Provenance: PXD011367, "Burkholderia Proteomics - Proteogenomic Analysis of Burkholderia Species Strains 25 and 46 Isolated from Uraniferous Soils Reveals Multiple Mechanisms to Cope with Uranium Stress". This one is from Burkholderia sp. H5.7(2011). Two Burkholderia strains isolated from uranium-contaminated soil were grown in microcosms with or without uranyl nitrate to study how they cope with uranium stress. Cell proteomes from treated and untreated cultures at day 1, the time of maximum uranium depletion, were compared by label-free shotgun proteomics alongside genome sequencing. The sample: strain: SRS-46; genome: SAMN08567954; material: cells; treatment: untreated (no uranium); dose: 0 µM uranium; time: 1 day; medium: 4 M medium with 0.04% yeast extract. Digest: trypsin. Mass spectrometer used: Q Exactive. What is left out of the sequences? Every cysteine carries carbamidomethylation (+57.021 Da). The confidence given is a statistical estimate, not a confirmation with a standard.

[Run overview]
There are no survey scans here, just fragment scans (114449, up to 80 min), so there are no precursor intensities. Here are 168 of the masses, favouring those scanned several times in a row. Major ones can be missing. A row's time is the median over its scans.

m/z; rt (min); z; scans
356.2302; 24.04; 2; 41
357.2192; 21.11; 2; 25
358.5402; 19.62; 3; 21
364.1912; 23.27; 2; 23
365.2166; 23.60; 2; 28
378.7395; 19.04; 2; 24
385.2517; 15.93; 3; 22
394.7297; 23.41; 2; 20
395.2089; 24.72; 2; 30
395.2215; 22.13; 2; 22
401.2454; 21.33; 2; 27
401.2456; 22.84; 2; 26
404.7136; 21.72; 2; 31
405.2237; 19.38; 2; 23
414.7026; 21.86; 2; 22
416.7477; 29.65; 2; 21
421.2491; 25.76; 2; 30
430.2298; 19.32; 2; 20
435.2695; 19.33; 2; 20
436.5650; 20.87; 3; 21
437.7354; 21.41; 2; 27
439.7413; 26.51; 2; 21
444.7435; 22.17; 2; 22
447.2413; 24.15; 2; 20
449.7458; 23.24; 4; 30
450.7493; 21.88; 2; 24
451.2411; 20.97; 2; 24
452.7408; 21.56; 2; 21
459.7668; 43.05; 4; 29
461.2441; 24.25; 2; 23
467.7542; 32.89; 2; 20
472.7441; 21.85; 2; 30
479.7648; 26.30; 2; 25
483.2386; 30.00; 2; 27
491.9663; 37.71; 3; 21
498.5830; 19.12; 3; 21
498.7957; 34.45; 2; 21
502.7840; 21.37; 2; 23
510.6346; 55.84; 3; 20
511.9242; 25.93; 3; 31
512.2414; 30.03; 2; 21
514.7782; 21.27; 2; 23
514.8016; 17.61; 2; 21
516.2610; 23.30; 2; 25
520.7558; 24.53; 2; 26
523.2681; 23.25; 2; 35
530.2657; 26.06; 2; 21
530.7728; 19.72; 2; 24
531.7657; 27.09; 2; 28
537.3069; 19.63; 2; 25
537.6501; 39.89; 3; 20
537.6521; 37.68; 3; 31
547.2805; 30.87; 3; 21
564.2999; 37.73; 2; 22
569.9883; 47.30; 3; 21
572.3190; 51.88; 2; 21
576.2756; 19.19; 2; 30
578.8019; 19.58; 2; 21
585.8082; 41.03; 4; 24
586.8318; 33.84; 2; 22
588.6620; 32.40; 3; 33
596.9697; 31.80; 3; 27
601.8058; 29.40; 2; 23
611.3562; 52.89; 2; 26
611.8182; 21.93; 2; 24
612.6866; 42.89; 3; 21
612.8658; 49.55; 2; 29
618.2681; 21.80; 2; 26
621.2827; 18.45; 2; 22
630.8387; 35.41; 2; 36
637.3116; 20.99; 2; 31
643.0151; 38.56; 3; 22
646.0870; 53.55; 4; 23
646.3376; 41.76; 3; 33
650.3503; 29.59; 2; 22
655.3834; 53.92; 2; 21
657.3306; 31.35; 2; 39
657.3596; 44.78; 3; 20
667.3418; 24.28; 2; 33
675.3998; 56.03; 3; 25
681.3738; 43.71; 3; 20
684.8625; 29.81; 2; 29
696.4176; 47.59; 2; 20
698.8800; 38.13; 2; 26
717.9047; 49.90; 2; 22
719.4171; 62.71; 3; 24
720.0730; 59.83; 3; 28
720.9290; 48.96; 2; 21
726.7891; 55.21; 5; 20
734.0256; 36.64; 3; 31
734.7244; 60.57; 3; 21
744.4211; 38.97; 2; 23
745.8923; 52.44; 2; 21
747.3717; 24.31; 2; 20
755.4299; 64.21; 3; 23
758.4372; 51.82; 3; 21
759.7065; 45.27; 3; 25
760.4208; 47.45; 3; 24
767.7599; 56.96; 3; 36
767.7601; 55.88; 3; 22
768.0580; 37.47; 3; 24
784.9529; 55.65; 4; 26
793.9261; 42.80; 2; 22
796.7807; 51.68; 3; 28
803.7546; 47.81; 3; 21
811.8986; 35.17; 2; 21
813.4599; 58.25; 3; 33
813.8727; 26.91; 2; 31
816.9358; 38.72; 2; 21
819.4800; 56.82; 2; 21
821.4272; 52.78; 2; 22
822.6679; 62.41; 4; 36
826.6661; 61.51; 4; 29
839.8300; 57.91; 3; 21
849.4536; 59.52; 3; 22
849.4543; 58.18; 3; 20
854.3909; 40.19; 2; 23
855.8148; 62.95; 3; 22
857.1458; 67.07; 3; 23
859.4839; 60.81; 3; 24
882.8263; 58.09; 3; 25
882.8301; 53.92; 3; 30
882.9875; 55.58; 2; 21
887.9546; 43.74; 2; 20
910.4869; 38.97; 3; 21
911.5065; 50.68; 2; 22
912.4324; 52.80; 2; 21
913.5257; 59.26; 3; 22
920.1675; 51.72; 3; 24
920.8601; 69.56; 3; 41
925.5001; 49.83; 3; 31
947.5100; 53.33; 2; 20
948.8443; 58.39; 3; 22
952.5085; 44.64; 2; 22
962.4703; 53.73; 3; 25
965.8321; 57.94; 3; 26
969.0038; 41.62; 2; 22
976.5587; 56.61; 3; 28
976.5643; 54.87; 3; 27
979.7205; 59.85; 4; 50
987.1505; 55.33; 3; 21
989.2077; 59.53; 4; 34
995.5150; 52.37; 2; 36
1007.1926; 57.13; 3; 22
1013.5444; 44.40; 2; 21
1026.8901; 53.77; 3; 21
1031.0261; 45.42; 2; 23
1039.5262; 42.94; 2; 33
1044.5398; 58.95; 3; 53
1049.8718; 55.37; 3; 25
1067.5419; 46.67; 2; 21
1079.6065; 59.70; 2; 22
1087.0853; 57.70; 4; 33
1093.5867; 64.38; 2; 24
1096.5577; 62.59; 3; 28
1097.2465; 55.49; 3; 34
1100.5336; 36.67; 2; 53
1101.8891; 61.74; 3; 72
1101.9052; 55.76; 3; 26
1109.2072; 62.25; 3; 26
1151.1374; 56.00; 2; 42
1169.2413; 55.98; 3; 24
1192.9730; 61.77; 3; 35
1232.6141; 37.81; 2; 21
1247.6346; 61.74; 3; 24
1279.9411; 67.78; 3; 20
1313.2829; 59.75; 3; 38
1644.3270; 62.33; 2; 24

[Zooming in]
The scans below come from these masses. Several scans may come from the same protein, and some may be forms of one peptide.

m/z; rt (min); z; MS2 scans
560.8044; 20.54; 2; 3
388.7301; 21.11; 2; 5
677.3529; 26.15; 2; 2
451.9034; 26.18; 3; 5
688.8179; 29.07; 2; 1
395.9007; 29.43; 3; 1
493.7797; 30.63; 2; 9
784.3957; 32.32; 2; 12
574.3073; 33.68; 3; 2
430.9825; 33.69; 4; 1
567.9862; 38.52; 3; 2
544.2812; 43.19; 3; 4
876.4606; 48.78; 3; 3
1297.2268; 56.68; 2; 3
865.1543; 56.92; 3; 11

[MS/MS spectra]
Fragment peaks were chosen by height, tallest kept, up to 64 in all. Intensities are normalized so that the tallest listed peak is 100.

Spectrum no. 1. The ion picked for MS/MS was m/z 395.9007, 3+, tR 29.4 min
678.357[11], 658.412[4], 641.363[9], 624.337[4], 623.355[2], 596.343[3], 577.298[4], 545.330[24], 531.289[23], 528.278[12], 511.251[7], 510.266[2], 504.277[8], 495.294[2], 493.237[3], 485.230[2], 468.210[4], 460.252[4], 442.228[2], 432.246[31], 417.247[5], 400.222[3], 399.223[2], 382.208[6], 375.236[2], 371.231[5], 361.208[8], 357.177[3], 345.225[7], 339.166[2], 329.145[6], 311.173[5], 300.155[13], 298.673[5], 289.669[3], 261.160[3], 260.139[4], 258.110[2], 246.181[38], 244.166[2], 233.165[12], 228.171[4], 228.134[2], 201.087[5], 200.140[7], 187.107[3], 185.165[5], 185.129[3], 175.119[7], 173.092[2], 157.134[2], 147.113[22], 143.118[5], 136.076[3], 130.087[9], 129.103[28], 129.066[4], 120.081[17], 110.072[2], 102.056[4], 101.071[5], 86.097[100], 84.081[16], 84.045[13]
Call: AKAEQLLADVK, probability 99%
Annotation: 147.113 is y1 | 246.181 is y2 | 361.208 is y3 | 432.246 is y4 | 545.330 is y5 | 658.412 is y6 | 200.140 is b2 | 400.222 is b4 | 528.278 is b5 | 641.363 is b6 | 129.103 is y1-18 | 130.087 is y1-17 | 228.171 is y2-18 | 382.208 is b4-18 | 510.266 is b5-18 | 511.251 is b5-17 | 623.355 is b6-18 | 624.337 is b6-17 | 157.134 is LA-28 internal | 173.092 is AE-28 internal | 185.129 is LA internal | 201.087 is AE internal | 258.110 is EQ internal | 300.155 is LAD internal | 329.145 is AEQ internal | 399.223 is LADV internal | 442.228 is AEQL internal | 84.045 is immonium E-18 | 84.081 is immonium K-17 | 86.097 is immonium L/I | 101.071 is immonium Q | 102.056 is immonium E

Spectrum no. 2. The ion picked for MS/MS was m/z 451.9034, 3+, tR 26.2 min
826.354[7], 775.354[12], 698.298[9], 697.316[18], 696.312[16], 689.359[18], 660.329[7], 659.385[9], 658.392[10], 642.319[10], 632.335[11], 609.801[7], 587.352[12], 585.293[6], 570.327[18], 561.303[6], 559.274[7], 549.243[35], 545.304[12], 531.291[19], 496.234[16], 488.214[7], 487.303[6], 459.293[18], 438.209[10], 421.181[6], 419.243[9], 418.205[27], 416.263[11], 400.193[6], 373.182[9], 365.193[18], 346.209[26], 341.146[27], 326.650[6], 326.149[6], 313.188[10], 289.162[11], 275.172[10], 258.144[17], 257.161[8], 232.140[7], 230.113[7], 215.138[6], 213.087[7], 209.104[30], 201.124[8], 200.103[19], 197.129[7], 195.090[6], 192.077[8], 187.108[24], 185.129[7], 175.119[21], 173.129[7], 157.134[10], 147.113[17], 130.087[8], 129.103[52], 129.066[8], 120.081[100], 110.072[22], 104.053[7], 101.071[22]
Call: AHPDQFAQIAQK, probability 99%
Annotation: 147.113 is y1 | 275.172 is y2 | 346.209 is y3 | 459.293 is y4 | 587.352 is y5 | 658.392 is y6 | 209.104 is b2 | 421.181 is b4 | 549.243 is b5 | 696.312 is b6 | 129.103 is y1-18 | 130.087 is y1-17 | 257.161 is y2-18 | 258.144 is y2-17 | 570.327 is y5-17 | 496.234 is b9-17^2+ | 313.188 is AQI internal | 341.146 is PDQ internal | 488.214 is PDQF internal | 101.071 is immonium Q | 110.072 is immonium H | 120.081 is immonium F

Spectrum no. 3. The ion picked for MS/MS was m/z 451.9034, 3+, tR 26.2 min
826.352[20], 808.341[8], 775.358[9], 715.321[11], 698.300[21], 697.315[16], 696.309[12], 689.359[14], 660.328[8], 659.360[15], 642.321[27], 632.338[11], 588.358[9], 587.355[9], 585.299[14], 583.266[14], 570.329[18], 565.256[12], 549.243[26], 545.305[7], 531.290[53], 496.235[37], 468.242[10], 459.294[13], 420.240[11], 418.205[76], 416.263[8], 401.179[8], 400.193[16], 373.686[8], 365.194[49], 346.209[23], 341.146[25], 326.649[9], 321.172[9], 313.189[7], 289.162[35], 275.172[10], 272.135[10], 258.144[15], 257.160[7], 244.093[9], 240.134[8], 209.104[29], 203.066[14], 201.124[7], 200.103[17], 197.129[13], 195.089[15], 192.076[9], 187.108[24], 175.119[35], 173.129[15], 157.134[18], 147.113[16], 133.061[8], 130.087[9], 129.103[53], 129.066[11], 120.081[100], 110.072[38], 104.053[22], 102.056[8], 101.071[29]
Same precursor as scan 2 and at about the same time. Recurring here: scan 2's b2, b5, b6, y1, y2, y3, y4 and y5.
Call: AHPDQFAQIAQK, probability 99%
Annotation: 147.113 is y1 | 275.172 is y2 | 346.209 is y3 | 459.294 is y4 | 587.355 is y5 | 209.104 is b2 | 549.243 is b5 | 696.309 is b6 | 129.103 is y1-18 | 130.087 is y1-17 | 257.160 is y2-18 | 258.144 is y2-17 | 570.329 is y5-17 | 496.235 is b9-17^2+ | 313.189 is AQI internal | 341.146 is PDQ internal | 101.071 is immonium Q | 110.072 is immonium H | 120.081 is immonium F
Likely also present: IEDTKDLSKDDEGALR (4+), giving 175.119 is y1 | 416.263 is y4 | 545.305 is y5 | 660.328 is y6 | 775.358 is y7

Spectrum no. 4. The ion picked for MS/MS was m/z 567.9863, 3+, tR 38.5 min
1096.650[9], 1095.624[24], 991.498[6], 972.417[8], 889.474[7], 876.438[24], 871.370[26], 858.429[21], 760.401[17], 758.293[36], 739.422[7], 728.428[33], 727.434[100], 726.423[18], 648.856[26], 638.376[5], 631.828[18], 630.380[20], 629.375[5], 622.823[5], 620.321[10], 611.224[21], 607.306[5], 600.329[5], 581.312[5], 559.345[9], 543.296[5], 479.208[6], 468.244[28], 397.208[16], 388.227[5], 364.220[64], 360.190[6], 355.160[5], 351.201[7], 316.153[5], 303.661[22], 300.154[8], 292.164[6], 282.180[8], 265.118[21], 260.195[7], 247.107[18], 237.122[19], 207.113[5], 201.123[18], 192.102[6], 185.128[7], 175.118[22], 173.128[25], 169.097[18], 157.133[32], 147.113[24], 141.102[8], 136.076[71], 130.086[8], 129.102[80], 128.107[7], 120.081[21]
Call: VTDYKPATVPALDAIK, probability 99%
Annotation: 147.113 is y1 | 260.195 is y2 | 559.345 is y5 | 630.380 is y6 | 727.434 is y7 | 364.220 is y7^2+ | 1095.624 is y11 | 201.123 is b2 | 316.153 is b3 | 479.208 is b4 | 607.306 is b5 | 876.438 is b8 | 129.102 is y1-18 | 130.086 is y1-17 | 858.429 is b8-18 | 173.128 is a2 | 141.102 is PA-28 internal | 157.133 is AL-28 internal | 169.097 is PA internal | 185.128 is AL internal | 282.180 is PAL internal | 292.164 is YK internal | 300.154 is ALD internal | 397.208 is PALD internal | 468.244 is PALDA internal | 136.076 is immonium Y

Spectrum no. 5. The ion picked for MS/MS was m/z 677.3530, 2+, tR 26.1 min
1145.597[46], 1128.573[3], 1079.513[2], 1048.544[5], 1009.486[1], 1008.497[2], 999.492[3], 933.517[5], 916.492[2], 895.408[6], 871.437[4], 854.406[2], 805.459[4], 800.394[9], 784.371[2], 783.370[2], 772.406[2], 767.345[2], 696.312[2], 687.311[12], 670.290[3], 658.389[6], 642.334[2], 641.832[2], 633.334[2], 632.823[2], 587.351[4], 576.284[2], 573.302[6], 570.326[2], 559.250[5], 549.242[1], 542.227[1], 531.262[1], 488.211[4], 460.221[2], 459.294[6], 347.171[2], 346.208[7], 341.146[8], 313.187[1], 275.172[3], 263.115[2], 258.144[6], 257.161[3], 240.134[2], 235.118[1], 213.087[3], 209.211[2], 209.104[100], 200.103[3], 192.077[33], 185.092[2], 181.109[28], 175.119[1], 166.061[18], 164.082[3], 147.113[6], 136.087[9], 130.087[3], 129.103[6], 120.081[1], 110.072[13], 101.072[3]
The same neutral mass as scan 2, in a different charge state and at about the same time. The peaks in common include scan 2's b5, b6, y1, y2, y3, y4, y5 and y6.
Call: AHPDQFAQIAQK, probability 99%
Annotation: 147.113 is y1 | 275.172 is y2 | 346.208 is y3 | 459.294 is y4 | 587.351 is y5 | 658.389 is y6 | 805.459 is y7 | 933.517 is y8 | 1048.544 is y9 | 1145.597 is y10 | 573.302 is y10^2+ | 641.832 is y11^2+ | 209.104 is b2 | 549.242 is b5 | 696.312 is b6 | 767.345 is b7 | 895.408 is b8 | 1008.497 is b9 | 129.103 is y1-18 | 130.087 is y1-17 | 257.161 is y2-18 | 258.144 is y2-17 | 570.326 is y5-17 | 916.492 is y8-17 | 1128.573 is y10-17 | 632.823 is y11-18^2+ | 531.262 is b10-18^2+ | 181.109 is a2 | 185.092 is PD-28 internal | 200.103 is AQ internal | 213.087 is PD internal | 235.118 is HP internal | 313.187 is AQI internal | 341.146 is PDQ internal | 347.171 is QFA internal | 488.211 is PDQF internal | 559.250 is PDQFA internal | 687.311 is PDQFAQ internal | 101.072 is immonium Q | 110.072 is immonium H | 120.081 is immonium F | 642.334 is y11^2+ iso1

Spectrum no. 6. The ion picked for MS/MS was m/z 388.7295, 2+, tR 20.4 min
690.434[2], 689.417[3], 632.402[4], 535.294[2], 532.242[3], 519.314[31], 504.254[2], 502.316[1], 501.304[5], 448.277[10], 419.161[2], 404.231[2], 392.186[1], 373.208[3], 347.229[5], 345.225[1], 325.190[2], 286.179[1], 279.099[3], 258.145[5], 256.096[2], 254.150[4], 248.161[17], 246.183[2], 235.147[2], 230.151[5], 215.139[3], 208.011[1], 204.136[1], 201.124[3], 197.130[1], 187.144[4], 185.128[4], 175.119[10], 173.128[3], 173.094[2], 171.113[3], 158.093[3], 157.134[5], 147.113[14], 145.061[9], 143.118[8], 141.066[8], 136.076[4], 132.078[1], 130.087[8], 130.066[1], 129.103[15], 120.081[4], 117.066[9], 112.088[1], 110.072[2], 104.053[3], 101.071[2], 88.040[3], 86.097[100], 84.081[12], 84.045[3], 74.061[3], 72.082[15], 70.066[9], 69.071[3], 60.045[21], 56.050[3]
Call: SGIATVTK, probability 99%
Annotation: 147.113 is y1 | 248.161 is y2 | 347.229 is y3 | 448.277 is y4 | 519.314 is y5 | 632.402 is y6 | 689.417 is y7 | 145.061 is b2 | 258.145 is b3 | 129.103 is y1-18 | 130.087 is y1-17 | 501.304 is y5-18 | 60.045 is a1 | 117.066 is a2 | 230.151 is a3 | 143.118 is GI-28 internal | 157.134 is IA-28 internal | 171.113 is GI internal | 173.094 is AT internal | 173.128 is TV-28 internal | 185.128 is IA internal | 201.124 is TV internal | 286.179 is IAT internal | 373.208 is ATVT internal | 72.082 is immonium V | 74.061 is immonium T | 84.081 is immonium K-17 | 86.097 is immonium L/I

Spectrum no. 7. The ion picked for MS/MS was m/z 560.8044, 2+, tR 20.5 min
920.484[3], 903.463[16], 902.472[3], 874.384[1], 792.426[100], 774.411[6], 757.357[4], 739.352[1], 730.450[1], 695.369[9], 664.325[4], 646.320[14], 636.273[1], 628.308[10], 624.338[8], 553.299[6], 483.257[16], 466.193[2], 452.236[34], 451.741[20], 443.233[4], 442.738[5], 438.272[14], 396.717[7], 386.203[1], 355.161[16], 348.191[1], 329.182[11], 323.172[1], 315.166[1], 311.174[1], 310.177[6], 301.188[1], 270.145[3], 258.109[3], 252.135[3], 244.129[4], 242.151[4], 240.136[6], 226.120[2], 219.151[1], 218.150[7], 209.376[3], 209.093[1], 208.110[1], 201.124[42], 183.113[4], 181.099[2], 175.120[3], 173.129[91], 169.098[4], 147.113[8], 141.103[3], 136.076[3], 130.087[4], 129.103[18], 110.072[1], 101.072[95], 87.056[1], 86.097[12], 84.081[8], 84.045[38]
Call: SLQPAADKYK, probability 99%
Annotation: 147.113 is y1 | 310.177 is y2 | 438.272 is y3 | 553.299 is y4 | 624.338 is y5 | 695.369 is y6 | 348.191 is y6^2+ | 792.426 is y7 | 396.717 is y7^2+ | 920.484 is y8 | 201.124 is b2 | 329.182 is b3 | 129.103 is y1-18 | 130.087 is y1-17 | 774.411 is y7-18 | 902.472 is y8-18 | 903.463 is y8-17 | 451.741 is y8-18^2+ | 452.236 is y8-17^2+ | 183.113 is b2-18 | 311.174 is b3-18 | 173.129 is a2 | 301.188 is a3 | 141.103 is PA-28 internal | 169.098 is PA internal | 226.120 is QP internal | 240.136 is PAA internal | 242.151 is LQ internal | 244.129 is DK internal | 258.109 is AAD internal | 315.166 is ADK internal | 355.161 is PAAD internal | 386.203 is AADK internal | 483.257 is PAADK internal | 646.320 is PAADKY internal | 84.045 is immonium Q-17 | 84.081 is immonium K-17 | 86.097 is immonium L/I | 101.072 is immonium Q | 136.076 is immonium Y

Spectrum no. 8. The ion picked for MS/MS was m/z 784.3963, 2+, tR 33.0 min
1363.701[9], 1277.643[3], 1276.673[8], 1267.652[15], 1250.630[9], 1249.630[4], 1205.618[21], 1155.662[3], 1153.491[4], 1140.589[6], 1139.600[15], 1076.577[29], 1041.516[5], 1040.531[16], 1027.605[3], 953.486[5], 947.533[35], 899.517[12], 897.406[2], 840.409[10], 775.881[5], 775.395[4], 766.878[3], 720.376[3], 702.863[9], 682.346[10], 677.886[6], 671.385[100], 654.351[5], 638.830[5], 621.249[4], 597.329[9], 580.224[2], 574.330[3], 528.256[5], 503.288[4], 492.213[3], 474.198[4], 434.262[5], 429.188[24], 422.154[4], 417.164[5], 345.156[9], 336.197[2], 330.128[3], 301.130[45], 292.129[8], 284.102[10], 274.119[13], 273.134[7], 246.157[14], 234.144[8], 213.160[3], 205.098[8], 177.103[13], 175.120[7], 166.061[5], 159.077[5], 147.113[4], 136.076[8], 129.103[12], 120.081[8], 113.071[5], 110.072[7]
Call: GFSAEEYIPAKEAR, probability 99%
Annotation: 175.120 is y1 | 246.157 is y2 | 503.288 is y4 | 574.330 is y5 | 671.385 is y6 | 947.533 is y8 | 1076.577 is y9 | 1205.618 is y10 | 1276.673 is y11 | 638.830 is y11^2+ | 1363.701 is y12 | 682.346 is y12^2+ | 205.098 is b2 | 292.129 is b3 | 492.213 is b5 | 621.249 is b6 | 897.406 is b8 | 654.351 is y6-17 | 274.119 is b3-18 | 345.156 is b4-18 | 474.198 is b5-18 | 177.103 is a2 | 775.395 is prec-18^2+ | 775.881 is prec-17^2+ | 159.077 is SA internal | 330.128 is AEE internal | 417.164 is SAEE internal | 422.154 is EEY internal | 120.081 is immonium F | 136.076 is immonium Y
Likely also present: YHQVSLGADYSLSK (2+), giving 147.113 is y1 | 234.144 is y2 | 301.130 is b2 | 429.188 is b3 | 434.262 is y4 | 528.256 is b4 | 597.329 is y5 | 840.409 is y8 | 1040.531 is y10 | 1139.600 is y11 | 1267.652 is y12

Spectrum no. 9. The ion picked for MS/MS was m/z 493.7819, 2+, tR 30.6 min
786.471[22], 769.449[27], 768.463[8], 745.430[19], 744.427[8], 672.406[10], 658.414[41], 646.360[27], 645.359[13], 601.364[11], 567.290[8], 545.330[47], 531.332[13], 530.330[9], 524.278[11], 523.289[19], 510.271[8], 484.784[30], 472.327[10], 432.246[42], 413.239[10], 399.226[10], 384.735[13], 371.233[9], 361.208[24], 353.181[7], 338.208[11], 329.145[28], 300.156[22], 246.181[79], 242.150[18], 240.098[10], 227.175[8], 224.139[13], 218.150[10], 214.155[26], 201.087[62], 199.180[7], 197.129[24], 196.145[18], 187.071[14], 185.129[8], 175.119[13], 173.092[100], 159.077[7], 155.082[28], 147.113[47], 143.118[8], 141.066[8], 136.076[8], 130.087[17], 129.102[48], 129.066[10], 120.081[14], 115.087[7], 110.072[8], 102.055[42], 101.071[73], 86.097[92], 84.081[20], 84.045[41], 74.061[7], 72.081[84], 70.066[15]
Against scan 1, the neutral mass is about 199.13 Da lighter. Shared peaks include scan 1's y1, y2, y3, y4, y5 and y6. Moved by the same mass: that scan's b4 to 201.087 (b2 here), b5 to 329.145 (b3 here).
Call: AEQLLADVK, probability 99%
Annotation: 147.113 is y1 | 246.181 is y2 | 361.208 is y3 | 432.246 is y4 | 545.330 is y5 | 658.414 is y6 | 786.471 is y7 | 201.087 is b2 | 329.145 is b3 | 129.102 is y1-18 | 130.087 is y1-17 | 768.463 is y7-18 | 769.449 is y7-17 | 384.735 is y7-18^2+ | 173.092 is a2 | 159.077 is AD-28 internal | 185.129 is LA internal | 187.071 is AD internal | 199.180 is LL-28 internal | 214.155 is QL-28 internal | 227.175 is LL internal | 242.150 is QL internal | 300.156 is LAD internal | 399.226 is LADV internal | 413.239 is LLAD internal | 72.081 is immonium V | 84.045 is immonium E-18 | 84.081 is immonium K-17 | 86.097 is immonium L/I | 101.071 is immonium Q | 102.055 is immonium E

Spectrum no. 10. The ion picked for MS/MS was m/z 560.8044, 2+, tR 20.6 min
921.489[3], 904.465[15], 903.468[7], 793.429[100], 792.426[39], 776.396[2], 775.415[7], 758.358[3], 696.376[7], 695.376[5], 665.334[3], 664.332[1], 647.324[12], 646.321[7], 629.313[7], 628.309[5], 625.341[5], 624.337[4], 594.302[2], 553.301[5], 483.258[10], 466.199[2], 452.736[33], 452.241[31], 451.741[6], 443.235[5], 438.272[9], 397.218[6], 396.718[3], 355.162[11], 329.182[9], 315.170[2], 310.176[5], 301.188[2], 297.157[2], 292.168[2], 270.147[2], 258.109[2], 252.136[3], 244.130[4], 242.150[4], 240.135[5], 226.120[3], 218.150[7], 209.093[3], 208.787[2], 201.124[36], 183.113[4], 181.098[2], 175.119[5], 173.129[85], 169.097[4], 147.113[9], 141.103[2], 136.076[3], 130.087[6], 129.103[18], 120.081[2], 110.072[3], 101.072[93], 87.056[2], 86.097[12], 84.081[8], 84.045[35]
Same precursor as scan 7 and at about the same time. Shared peaks include scan 7's y1, y2, y3, y4, y5, y6, y7 and y7^2+.
Call: SLQPAADKYK, probability 99%
Annotation: 147.113 is y1 | 310.176 is y2 | 438.272 is y3 | 553.301 is y4 | 624.337 is y5 | 695.376 is y6 | 792.426 is y7 | 396.718 is y7^2+ | 201.124 is b2 | 329.182 is b3 | 129.103 is y1-18 | 130.087 is y1-17 | 292.168 is y2-18 | 903.468 is y8-17 | 451.741 is y8-18^2+ | 183.113 is b2-18 | 665.334 is b7-18 | 793.429 is b8-18 | 397.218 is b8-18^2+ | 173.129 is a2 | 301.188 is a3 | 141.103 is PA-28 internal | 169.097 is PA internal | 226.120 is QP internal | 240.135 is PAA internal | 242.150 is LQ internal | 244.130 is DK internal | 258.109 is AAD internal | 297.157 is QPA internal | 315.170 is ADK internal | 355.162 is PAAD internal | 483.258 is PAADK internal | 646.321 is PAADKY internal | 84.045 is immonium Q-17 | 84.081 is immonium K-17 | 86.097 is immonium L/I | 101.072 is immonium Q | 136.076 is immonium Y

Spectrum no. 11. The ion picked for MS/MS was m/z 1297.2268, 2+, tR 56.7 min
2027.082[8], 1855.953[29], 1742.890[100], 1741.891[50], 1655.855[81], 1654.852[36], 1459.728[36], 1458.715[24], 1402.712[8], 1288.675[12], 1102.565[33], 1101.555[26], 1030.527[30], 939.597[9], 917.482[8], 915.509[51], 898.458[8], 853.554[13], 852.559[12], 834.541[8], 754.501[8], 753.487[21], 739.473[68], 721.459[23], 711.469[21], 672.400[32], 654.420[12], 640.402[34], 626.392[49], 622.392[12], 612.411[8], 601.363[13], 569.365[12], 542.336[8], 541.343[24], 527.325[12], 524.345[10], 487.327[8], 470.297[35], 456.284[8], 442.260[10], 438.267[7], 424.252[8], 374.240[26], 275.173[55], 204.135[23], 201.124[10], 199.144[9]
Call: VVVTGLGLISPVGNSVADGWANLVAGK, probability 99%
Annotation: 204.135 is y2 | 275.173 is y3 | 374.240 is y4 | 487.327 is y5 | 601.363 is y6 | 672.400 is y7 | 915.509 is y9 | 1030.527 is y10 | 1101.555 is y11 | 1458.715 is y15 | 1654.852 is y17 | 1741.891 is y18 | 199.144 is b2 | 456.284 is b5 | 569.365 is b6 | 626.392 is b7 | 739.473 is b8 | 852.559 is b9 | 939.597 is b10 | 470.297 is y5-17 | 438.267 is b5-18 | 721.459 is b8-18 | 834.541 is b9-18 | 201.124 is VT internal | 1102.565 is y11 iso1 | 1459.728 is y15 iso1 | 1742.890 is y18 iso1

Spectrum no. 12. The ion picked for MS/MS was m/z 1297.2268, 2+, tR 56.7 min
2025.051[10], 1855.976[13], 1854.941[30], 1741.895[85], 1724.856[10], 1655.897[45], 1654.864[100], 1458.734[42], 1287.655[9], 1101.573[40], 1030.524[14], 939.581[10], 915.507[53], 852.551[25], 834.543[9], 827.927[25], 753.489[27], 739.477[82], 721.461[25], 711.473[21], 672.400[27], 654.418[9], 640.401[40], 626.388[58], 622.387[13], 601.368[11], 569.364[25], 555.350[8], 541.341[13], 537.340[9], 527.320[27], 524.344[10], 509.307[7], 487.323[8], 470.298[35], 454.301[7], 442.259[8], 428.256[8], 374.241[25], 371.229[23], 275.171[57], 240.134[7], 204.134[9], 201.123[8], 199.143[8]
Same precursor as scan 11 and at about the same time. The peaks in common include that scan's y6, y7, y9, y10, y11, y15, y17 and y18.
Call: VVVTGLGLISPVGNSVADGWANLVAGK, probability 99%
Annotation: 204.134 is y2 | 275.171 is y3 | 374.241 is y4 | 487.323 is y5 | 601.368 is y6 | 672.400 is y7 | 915.507 is y9 | 1030.524 is y10 | 1101.573 is y11 | 1287.655 is y13 | 1458.734 is y15 | 1654.864 is y17 | 827.927 is y17^2+ | 1741.895 is y18 | 1854.941 is y19 | 2025.051 is y21 | 199.143 is b2 | 569.364 is b6 | 626.388 is b7 | 739.477 is b8 | 852.551 is b9 | 939.581 is b10 | 470.298 is y5-17 | 1724.856 is y18-17 | 721.461 is b8-18 | 834.543 is b9-18 | 711.473 is a8 | 201.123 is VT internal | 371.229 is VTGL internal

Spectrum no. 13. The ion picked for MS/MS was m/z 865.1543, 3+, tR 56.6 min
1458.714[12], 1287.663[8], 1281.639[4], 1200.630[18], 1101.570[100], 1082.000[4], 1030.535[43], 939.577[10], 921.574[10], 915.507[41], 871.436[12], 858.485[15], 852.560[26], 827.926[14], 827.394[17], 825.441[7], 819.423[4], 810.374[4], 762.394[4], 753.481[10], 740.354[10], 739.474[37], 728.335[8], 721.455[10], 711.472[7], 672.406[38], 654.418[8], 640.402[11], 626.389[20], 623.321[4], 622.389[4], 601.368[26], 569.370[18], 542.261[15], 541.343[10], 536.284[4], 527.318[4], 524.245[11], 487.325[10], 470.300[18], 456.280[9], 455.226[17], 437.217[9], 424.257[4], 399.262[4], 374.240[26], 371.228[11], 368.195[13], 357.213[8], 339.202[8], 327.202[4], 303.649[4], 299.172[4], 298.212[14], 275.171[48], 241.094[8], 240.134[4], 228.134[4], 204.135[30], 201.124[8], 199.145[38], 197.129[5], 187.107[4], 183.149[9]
Same neutral mass as scan 11, in a different charge state and at about the same time. Shared peaks include scan 11's y3, y4, y5, y6, y7, y9, y10 and y11.
Call: VVVTGLGLISPVGNSVADGWANLVAGK, probability 99%
Annotation: 204.135 is y2 | 275.171 is y3 | 374.240 is y4 | 487.325 is y5 | 601.368 is y6 | 672.406 is y7 | 858.485 is y8 | 915.507 is y9 | 1030.535 is y10 | 1101.570 is y11 | 1200.630 is y12 | 1287.663 is y13 | 827.926 is y17^2+ | 871.436 is y18^2+ | 199.145 is b2 | 298.212 is b3 | 399.262 is b4 | 456.280 is b5 | 569.370 is b6 | 626.389 is b7 | 739.474 is b8 | 852.560 is b9 | 939.577 is b10 | 187.107 is y2-17 | 357.213 is y4-17 | 470.300 is y5-17 | 819.423 is y17-17^2+ | 721.455 is b8-18 | 921.574 is b10-18 | 711.472 is a8 | 197.129 is PV internal | 201.124 is VT internal | 228.134 is NL internal | 299.172 is ANL internal | 327.202 is NLV internal | 368.195 is PVGN internal | 371.228 is VTGL internal | 455.226 is PVGNS internal

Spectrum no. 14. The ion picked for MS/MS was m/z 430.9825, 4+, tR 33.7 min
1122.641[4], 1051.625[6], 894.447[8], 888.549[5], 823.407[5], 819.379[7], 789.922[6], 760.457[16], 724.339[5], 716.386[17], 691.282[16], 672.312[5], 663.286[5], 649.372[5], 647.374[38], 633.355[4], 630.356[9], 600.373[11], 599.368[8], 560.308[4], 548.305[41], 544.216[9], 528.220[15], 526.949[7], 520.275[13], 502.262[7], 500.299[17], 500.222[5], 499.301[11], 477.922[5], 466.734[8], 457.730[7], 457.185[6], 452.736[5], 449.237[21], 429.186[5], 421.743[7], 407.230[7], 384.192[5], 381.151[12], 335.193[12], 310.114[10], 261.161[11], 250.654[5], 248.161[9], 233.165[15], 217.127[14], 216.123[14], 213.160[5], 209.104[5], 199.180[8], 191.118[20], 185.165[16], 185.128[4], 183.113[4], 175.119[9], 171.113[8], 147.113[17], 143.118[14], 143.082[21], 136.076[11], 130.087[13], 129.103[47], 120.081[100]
Call: AAFGDHAYKLVVNSTK, probability 99%
Annotation: 147.113 is y1 | 248.161 is y2 | 335.193 is y3 | 449.237 is y4 | 548.305 is y5 | 647.374 is y6 | 760.457 is y7 | 888.549 is y8 | 1051.625 is y9 | 630.356 is y11^2+ | 716.386 is y13^2+ | 477.922 is y13^3+ | 789.922 is y14^2+ | 526.949 is y14^3+ | 143.082 is b2 | 129.103 is y1-18 | 130.087 is y1-17 | 185.165 is LV-28 internal | 209.104 is HA internal | 213.160 is LV internal | 310.114 is GDH internal | 381.151 is GDHA internal | 457.185 is FGDH internal | 120.081 is immonium F | 136.076 is immonium Y

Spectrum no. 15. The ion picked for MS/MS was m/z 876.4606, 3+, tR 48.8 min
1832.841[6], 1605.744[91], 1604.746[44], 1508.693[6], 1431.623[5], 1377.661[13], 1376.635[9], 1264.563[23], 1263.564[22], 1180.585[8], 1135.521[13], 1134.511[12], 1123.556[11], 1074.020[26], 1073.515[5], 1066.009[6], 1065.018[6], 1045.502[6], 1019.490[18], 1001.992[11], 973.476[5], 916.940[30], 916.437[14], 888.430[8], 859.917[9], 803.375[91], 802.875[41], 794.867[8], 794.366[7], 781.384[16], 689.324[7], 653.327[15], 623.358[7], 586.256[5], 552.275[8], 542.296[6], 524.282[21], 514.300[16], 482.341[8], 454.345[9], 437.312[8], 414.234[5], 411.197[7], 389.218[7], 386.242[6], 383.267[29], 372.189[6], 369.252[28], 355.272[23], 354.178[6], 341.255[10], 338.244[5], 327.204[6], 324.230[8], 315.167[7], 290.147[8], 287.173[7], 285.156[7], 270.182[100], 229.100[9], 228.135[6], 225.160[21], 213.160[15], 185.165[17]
Call: IGVLVGSGIGGLPMIEDTHQTYVDR, probability 99%
Annotation: 290.147 is y2 | 389.218 is y3 | 552.275 is y4 | 653.327 is y5 | 781.384 is y6 | 1019.490 is y8 | 1134.511 is y9 | 1263.564 is y10 | 1376.635 is y11 | 1604.746 is y13 | 802.875 is y13^2+ | 916.437 is y16^2+ | 1073.515 is y20^2+ | 270.182 is b3 | 383.267 is b4 | 482.341 is b5 | 372.189 is y3-17 | 794.366 is y13-17^2+ | 1065.018 is y20-17^2+ | 355.272 is a4 | 228.135 is GIG internal | 285.156 is GIGG internal | 315.167 is GSGI internal | 369.252 is GVLV internal | 586.256 is PMIED internal | 794.867 is y13-17^2+ iso1 | 1135.521 is y9 iso1 | 1264.563 is y10 iso1

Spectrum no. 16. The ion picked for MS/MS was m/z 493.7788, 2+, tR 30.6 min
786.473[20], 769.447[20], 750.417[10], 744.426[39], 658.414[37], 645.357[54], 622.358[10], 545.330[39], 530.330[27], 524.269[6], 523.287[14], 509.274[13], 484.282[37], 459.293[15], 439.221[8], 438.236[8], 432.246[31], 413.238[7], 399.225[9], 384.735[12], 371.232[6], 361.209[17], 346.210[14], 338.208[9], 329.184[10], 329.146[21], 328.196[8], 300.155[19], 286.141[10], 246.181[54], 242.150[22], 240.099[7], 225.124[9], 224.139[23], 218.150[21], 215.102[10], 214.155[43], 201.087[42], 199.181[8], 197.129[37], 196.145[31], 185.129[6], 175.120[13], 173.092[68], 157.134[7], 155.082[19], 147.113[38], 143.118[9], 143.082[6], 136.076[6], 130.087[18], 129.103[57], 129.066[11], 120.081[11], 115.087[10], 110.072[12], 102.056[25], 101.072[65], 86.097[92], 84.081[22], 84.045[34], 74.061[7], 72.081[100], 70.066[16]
The same precursor as scan 9 and at about the same time. Shared peaks include that scan's b3, y1, y2, y3, y4, y5, y6 and y7.
Call: AEQLLADVK, probability 99%
Annotation: 147.113 is y1 | 246.181 is y2 | 361.209 is y3 | 432.246 is y4 | 545.330 is y5 | 658.414 is y6 | 786.473 is y7 | 201.087 is b2 | 329.146 is b3 | 129.103 is y1-18 | 130.087 is y1-17 | 769.447 is y7-17 | 384.735 is y7-18^2+ | 173.092 is a2 | 157.134 is LA-28 internal | 185.129 is LA internal | 214.155 is QL-28 internal | 215.102 is DV internal | 242.150 is QL internal | 286.141 is ADV internal | 300.155 is LAD internal | 399.225 is LADV internal | 413.238 is LLAD internal | 72.081 is immonium V | 84.045 is immonium E-18 | 84.081 is immonium K-17 | 86.097 is immonium L/I | 101.072 is immonium Q | 102.056 is immonium E

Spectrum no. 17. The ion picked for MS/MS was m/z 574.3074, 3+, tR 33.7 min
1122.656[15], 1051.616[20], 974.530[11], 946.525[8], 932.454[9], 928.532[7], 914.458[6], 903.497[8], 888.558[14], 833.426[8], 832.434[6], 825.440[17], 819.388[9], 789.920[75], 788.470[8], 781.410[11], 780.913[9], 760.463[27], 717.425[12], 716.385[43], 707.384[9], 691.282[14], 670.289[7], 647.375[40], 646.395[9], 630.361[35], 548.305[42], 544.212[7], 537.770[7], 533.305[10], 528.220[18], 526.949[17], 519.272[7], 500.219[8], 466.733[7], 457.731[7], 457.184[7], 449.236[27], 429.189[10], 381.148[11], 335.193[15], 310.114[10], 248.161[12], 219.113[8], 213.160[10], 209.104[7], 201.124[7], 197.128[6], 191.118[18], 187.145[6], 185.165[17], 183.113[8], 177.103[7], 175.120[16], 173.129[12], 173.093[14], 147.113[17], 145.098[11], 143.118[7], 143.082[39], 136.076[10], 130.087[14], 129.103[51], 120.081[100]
Same neutral mass as scan 14, in a different charge state and at about the same time. Recurring here: scan 14's y6, y7, y8, y9, y11^2+, y13^2+, y14^2+ and y14^3+.
Call: AAFGDHAYKLVVNSTK, probability 99%
Annotation: 147.113 is y1 | 248.161 is y2 | 335.193 is y3 | 449.236 is y4 | 548.305 is y5 | 647.375 is y6 | 760.463 is y7 | 888.558 is y8 | 1051.616 is y9 | 1122.656 is y10 | 630.361 is y11^2+ | 716.385 is y13^2+ | 789.920 is y14^2+ | 526.949 is y14^3+ | 825.440 is y15^2+ | 143.082 is b2 | 537.770 is b10^2+ | 129.103 is y1-18 | 130.087 is y1-17 | 707.384 is y13-18^2+ | 780.913 is y14-18^2+ | 781.410 is y14-17^2+ | 185.165 is LV-28 internal | 191.118 is AF-28 internal | 209.104 is HA internal | 213.160 is LV internal | 219.113 is AF internal | 310.114 is GDH internal | 457.184 is FGDH internal | 120.081 is immonium F | 136.076 is immonium Y

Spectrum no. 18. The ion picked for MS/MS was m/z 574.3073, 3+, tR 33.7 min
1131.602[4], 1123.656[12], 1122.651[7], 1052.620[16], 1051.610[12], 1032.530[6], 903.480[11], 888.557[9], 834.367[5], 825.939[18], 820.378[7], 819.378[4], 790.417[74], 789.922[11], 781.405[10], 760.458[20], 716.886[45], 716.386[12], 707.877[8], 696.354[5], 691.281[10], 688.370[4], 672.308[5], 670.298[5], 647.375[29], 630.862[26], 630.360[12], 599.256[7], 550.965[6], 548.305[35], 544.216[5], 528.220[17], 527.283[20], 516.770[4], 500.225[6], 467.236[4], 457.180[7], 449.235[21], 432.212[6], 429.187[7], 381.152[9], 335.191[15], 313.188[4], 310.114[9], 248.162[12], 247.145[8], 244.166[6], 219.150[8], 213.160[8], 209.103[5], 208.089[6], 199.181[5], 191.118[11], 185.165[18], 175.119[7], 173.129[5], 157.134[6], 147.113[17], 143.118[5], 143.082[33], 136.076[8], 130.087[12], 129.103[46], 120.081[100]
Same precursor as scan 17 and at about the same time. The peaks in common include that scan's y6, y7, y8, y9, y10, y11^2+, y13^2+ and y14^2+.
Call: AAFGDHAYKLVVNSTK, probability 99%
Annotation: 147.113 is y1 | 248.162 is y2 | 335.191 is y3 | 449.235 is y4 | 548.305 is y5 | 647.375 is y6 | 760.458 is y7 | 888.557 is y8 | 1051.610 is y9 | 1122.651 is y10 | 630.360 is y11^2+ | 716.386 is y13^2+ | 789.922 is y14^2+ | 143.082 is b2 | 599.256 is b6 | 670.298 is b7 | 129.103 is y1-18 | 130.087 is y1-17 | 432.212 is y4-17 | 707.877 is y13-17^2+ | 781.405 is y14-17^2+ | 185.165 is LV-28 internal | 209.103 is HA internal | 213.160 is LV internal | 310.114 is GDH internal | 313.188 is VVN internal | 381.152 is GDHA internal | 120.081 is immonium F | 136.076 is immonium Y

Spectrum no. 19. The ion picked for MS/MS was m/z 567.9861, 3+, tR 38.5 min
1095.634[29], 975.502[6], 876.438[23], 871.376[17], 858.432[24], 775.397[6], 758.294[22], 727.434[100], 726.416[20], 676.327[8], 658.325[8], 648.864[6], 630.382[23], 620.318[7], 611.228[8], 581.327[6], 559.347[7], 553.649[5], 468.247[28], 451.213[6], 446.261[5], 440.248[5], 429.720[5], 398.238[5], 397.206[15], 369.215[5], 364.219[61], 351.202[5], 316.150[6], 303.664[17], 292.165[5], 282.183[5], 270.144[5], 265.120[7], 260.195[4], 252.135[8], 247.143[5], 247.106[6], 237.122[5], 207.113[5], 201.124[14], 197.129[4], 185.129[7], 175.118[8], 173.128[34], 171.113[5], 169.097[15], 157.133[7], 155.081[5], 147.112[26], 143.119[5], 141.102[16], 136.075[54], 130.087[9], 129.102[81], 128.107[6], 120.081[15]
The same precursor as scan 4 and at about the same time. Recurring here: scan 4's b8, y1, y2, y5, y6, y7, y7^2+ and y11.
Call: VTDYKPATVPALDAIK, probability 99%
Annotation: 147.112 is y1 | 260.195 is y2 | 446.261 is y4 | 559.347 is y5 | 630.382 is y6 | 727.434 is y7 | 364.219 is y7^2+ | 1095.634 is y11 | 201.124 is b2 | 316.150 is b3 | 775.397 is b7 | 876.438 is b8 | 975.502 is b9 | 129.102 is y1-18 | 130.087 is y1-17 | 858.432 is b8-18 | 429.720 is b8-18^2+ | 173.128 is a2 | 141.102 is PA-28 internal | 157.133 is AL-28 internal | 169.097 is PA internal | 185.129 is AL internal | 197.129 is VP internal | 252.135 is PAT-18 internal | 270.144 is PAT internal | 282.183 is PAL internal | 292.165 is YK internal | 369.215 is PATV internal | 397.206 is PALD internal | 398.238 is KPAT internal | 468.247 is PALDA internal | 581.327 is PALDAI internal | 136.075 is immonium Y

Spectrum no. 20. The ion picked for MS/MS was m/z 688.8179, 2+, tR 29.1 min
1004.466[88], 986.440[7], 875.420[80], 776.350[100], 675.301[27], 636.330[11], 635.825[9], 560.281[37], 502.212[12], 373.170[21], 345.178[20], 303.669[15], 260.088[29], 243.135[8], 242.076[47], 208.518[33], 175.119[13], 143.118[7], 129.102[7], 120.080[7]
Call: DSGLEVTDANAER, probability 99%
Annotation: 175.119 is y1 | 560.281 is y5 | 675.301 is y6 | 776.350 is y7 | 875.420 is y8 | 1004.466 is y9 | 260.088 is b3 | 373.170 is b4 | 502.212 is b5 | 986.440 is y9-18 | 242.076 is b3-18 | 345.178 is a4 | 243.135 is LE internal

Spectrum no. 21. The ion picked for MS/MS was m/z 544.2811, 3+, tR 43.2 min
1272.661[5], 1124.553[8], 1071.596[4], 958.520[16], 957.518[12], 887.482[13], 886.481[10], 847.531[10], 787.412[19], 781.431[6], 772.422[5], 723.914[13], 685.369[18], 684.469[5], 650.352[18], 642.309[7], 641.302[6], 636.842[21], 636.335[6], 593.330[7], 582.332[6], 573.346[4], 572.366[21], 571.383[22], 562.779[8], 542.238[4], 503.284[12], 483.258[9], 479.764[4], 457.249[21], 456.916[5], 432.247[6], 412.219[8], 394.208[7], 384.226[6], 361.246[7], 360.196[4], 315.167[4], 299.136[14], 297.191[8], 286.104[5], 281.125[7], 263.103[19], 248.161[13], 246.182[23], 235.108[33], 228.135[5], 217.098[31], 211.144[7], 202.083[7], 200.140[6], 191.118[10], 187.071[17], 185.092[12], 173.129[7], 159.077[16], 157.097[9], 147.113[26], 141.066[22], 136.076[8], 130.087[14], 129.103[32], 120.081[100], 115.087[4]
Call: FDPSNLAVHFAGEVK, probability 99%
Annotation: 147.113 is y1 | 246.182 is y2 | 432.247 is y4 | 503.284 is y5 | 650.352 is y6 | 787.412 is y7 | 394.208 is y7^2+ | 886.481 is y8 | 957.518 is y9 | 456.916 is y13^3+ | 263.103 is b2 | 129.103 is y1-18 | 130.087 is y1-17 | 235.108 is a2 | 281.125 is PSN-18 internal | 299.136 is PSN internal | 315.167 is SNL internal | 412.219 is PSNL internal | 483.258 is PSNLA internal | 120.081 is immonium F

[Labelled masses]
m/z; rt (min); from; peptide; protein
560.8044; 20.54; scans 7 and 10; SLQPAADKYK; Periplasmic chaperone PpiD (A0A103RLP9)
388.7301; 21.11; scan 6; SGIATVTK; fabF
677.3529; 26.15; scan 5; AHPDQFAQIAQK; Periplasmic chaperone PpiD (A0A103RLP9)
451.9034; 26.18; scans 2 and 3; AHPDQFAQIAQK; Periplasmic chaperone PpiD (A0A103RLP9)
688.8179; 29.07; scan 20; DSGLEVTDANAER; fabF
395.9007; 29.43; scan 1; AKAEQLLADVK; Periplasmic chaperone PpiD (A0A103RLP9)
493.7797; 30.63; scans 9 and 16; AEQLLADVK; Periplasmic chaperone PpiD (A0A103RLP9)
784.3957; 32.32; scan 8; GFSAEEYIPAKEAR; fabF
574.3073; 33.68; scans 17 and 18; AAFGDHAYKLVVNSTK; a variant or close relative of fabF
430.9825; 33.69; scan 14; AAFGDHAYKLVVNSTK; a variant or close relative of fabF
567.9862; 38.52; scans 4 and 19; VTDYKPATVPALDAIK; Periplasmic chaperone PpiD (A0A103RLP9)
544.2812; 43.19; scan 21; FDPSNLAVHFAGEVK; fabF
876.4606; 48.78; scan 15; IGVLVGSGIGGLPMIEDTHQTYVDR; fabF
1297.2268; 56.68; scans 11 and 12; VVVTGLGLISPVGNSVADGWANLVAGK; a variant or close relative of fabF
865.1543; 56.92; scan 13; VVVTGLGLISPVGNSVADGWANLVAGK; a variant or close relative of fabF

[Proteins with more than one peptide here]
- Scans 1, 2, 3, 4, 5, 7, 9, 10, 16 and 19: 5 peptides of Periplasmic chaperone PpiD (WJ33_21820, A0A103RLP9, Burkholderia ubonensis). These scans cover residues 295-317, 420-429 and 487-502 of its 644 residues.
- Scans 6, 8, 11, 12, 13, 14, 15, 17, 18, 20 and 21: 7 peptides of 3-oxoacyl-[acyl-carrier-protein] synthase 2 (fabF, A0A2S8IVM6, Burkholderia cepacia) or of its close relatives.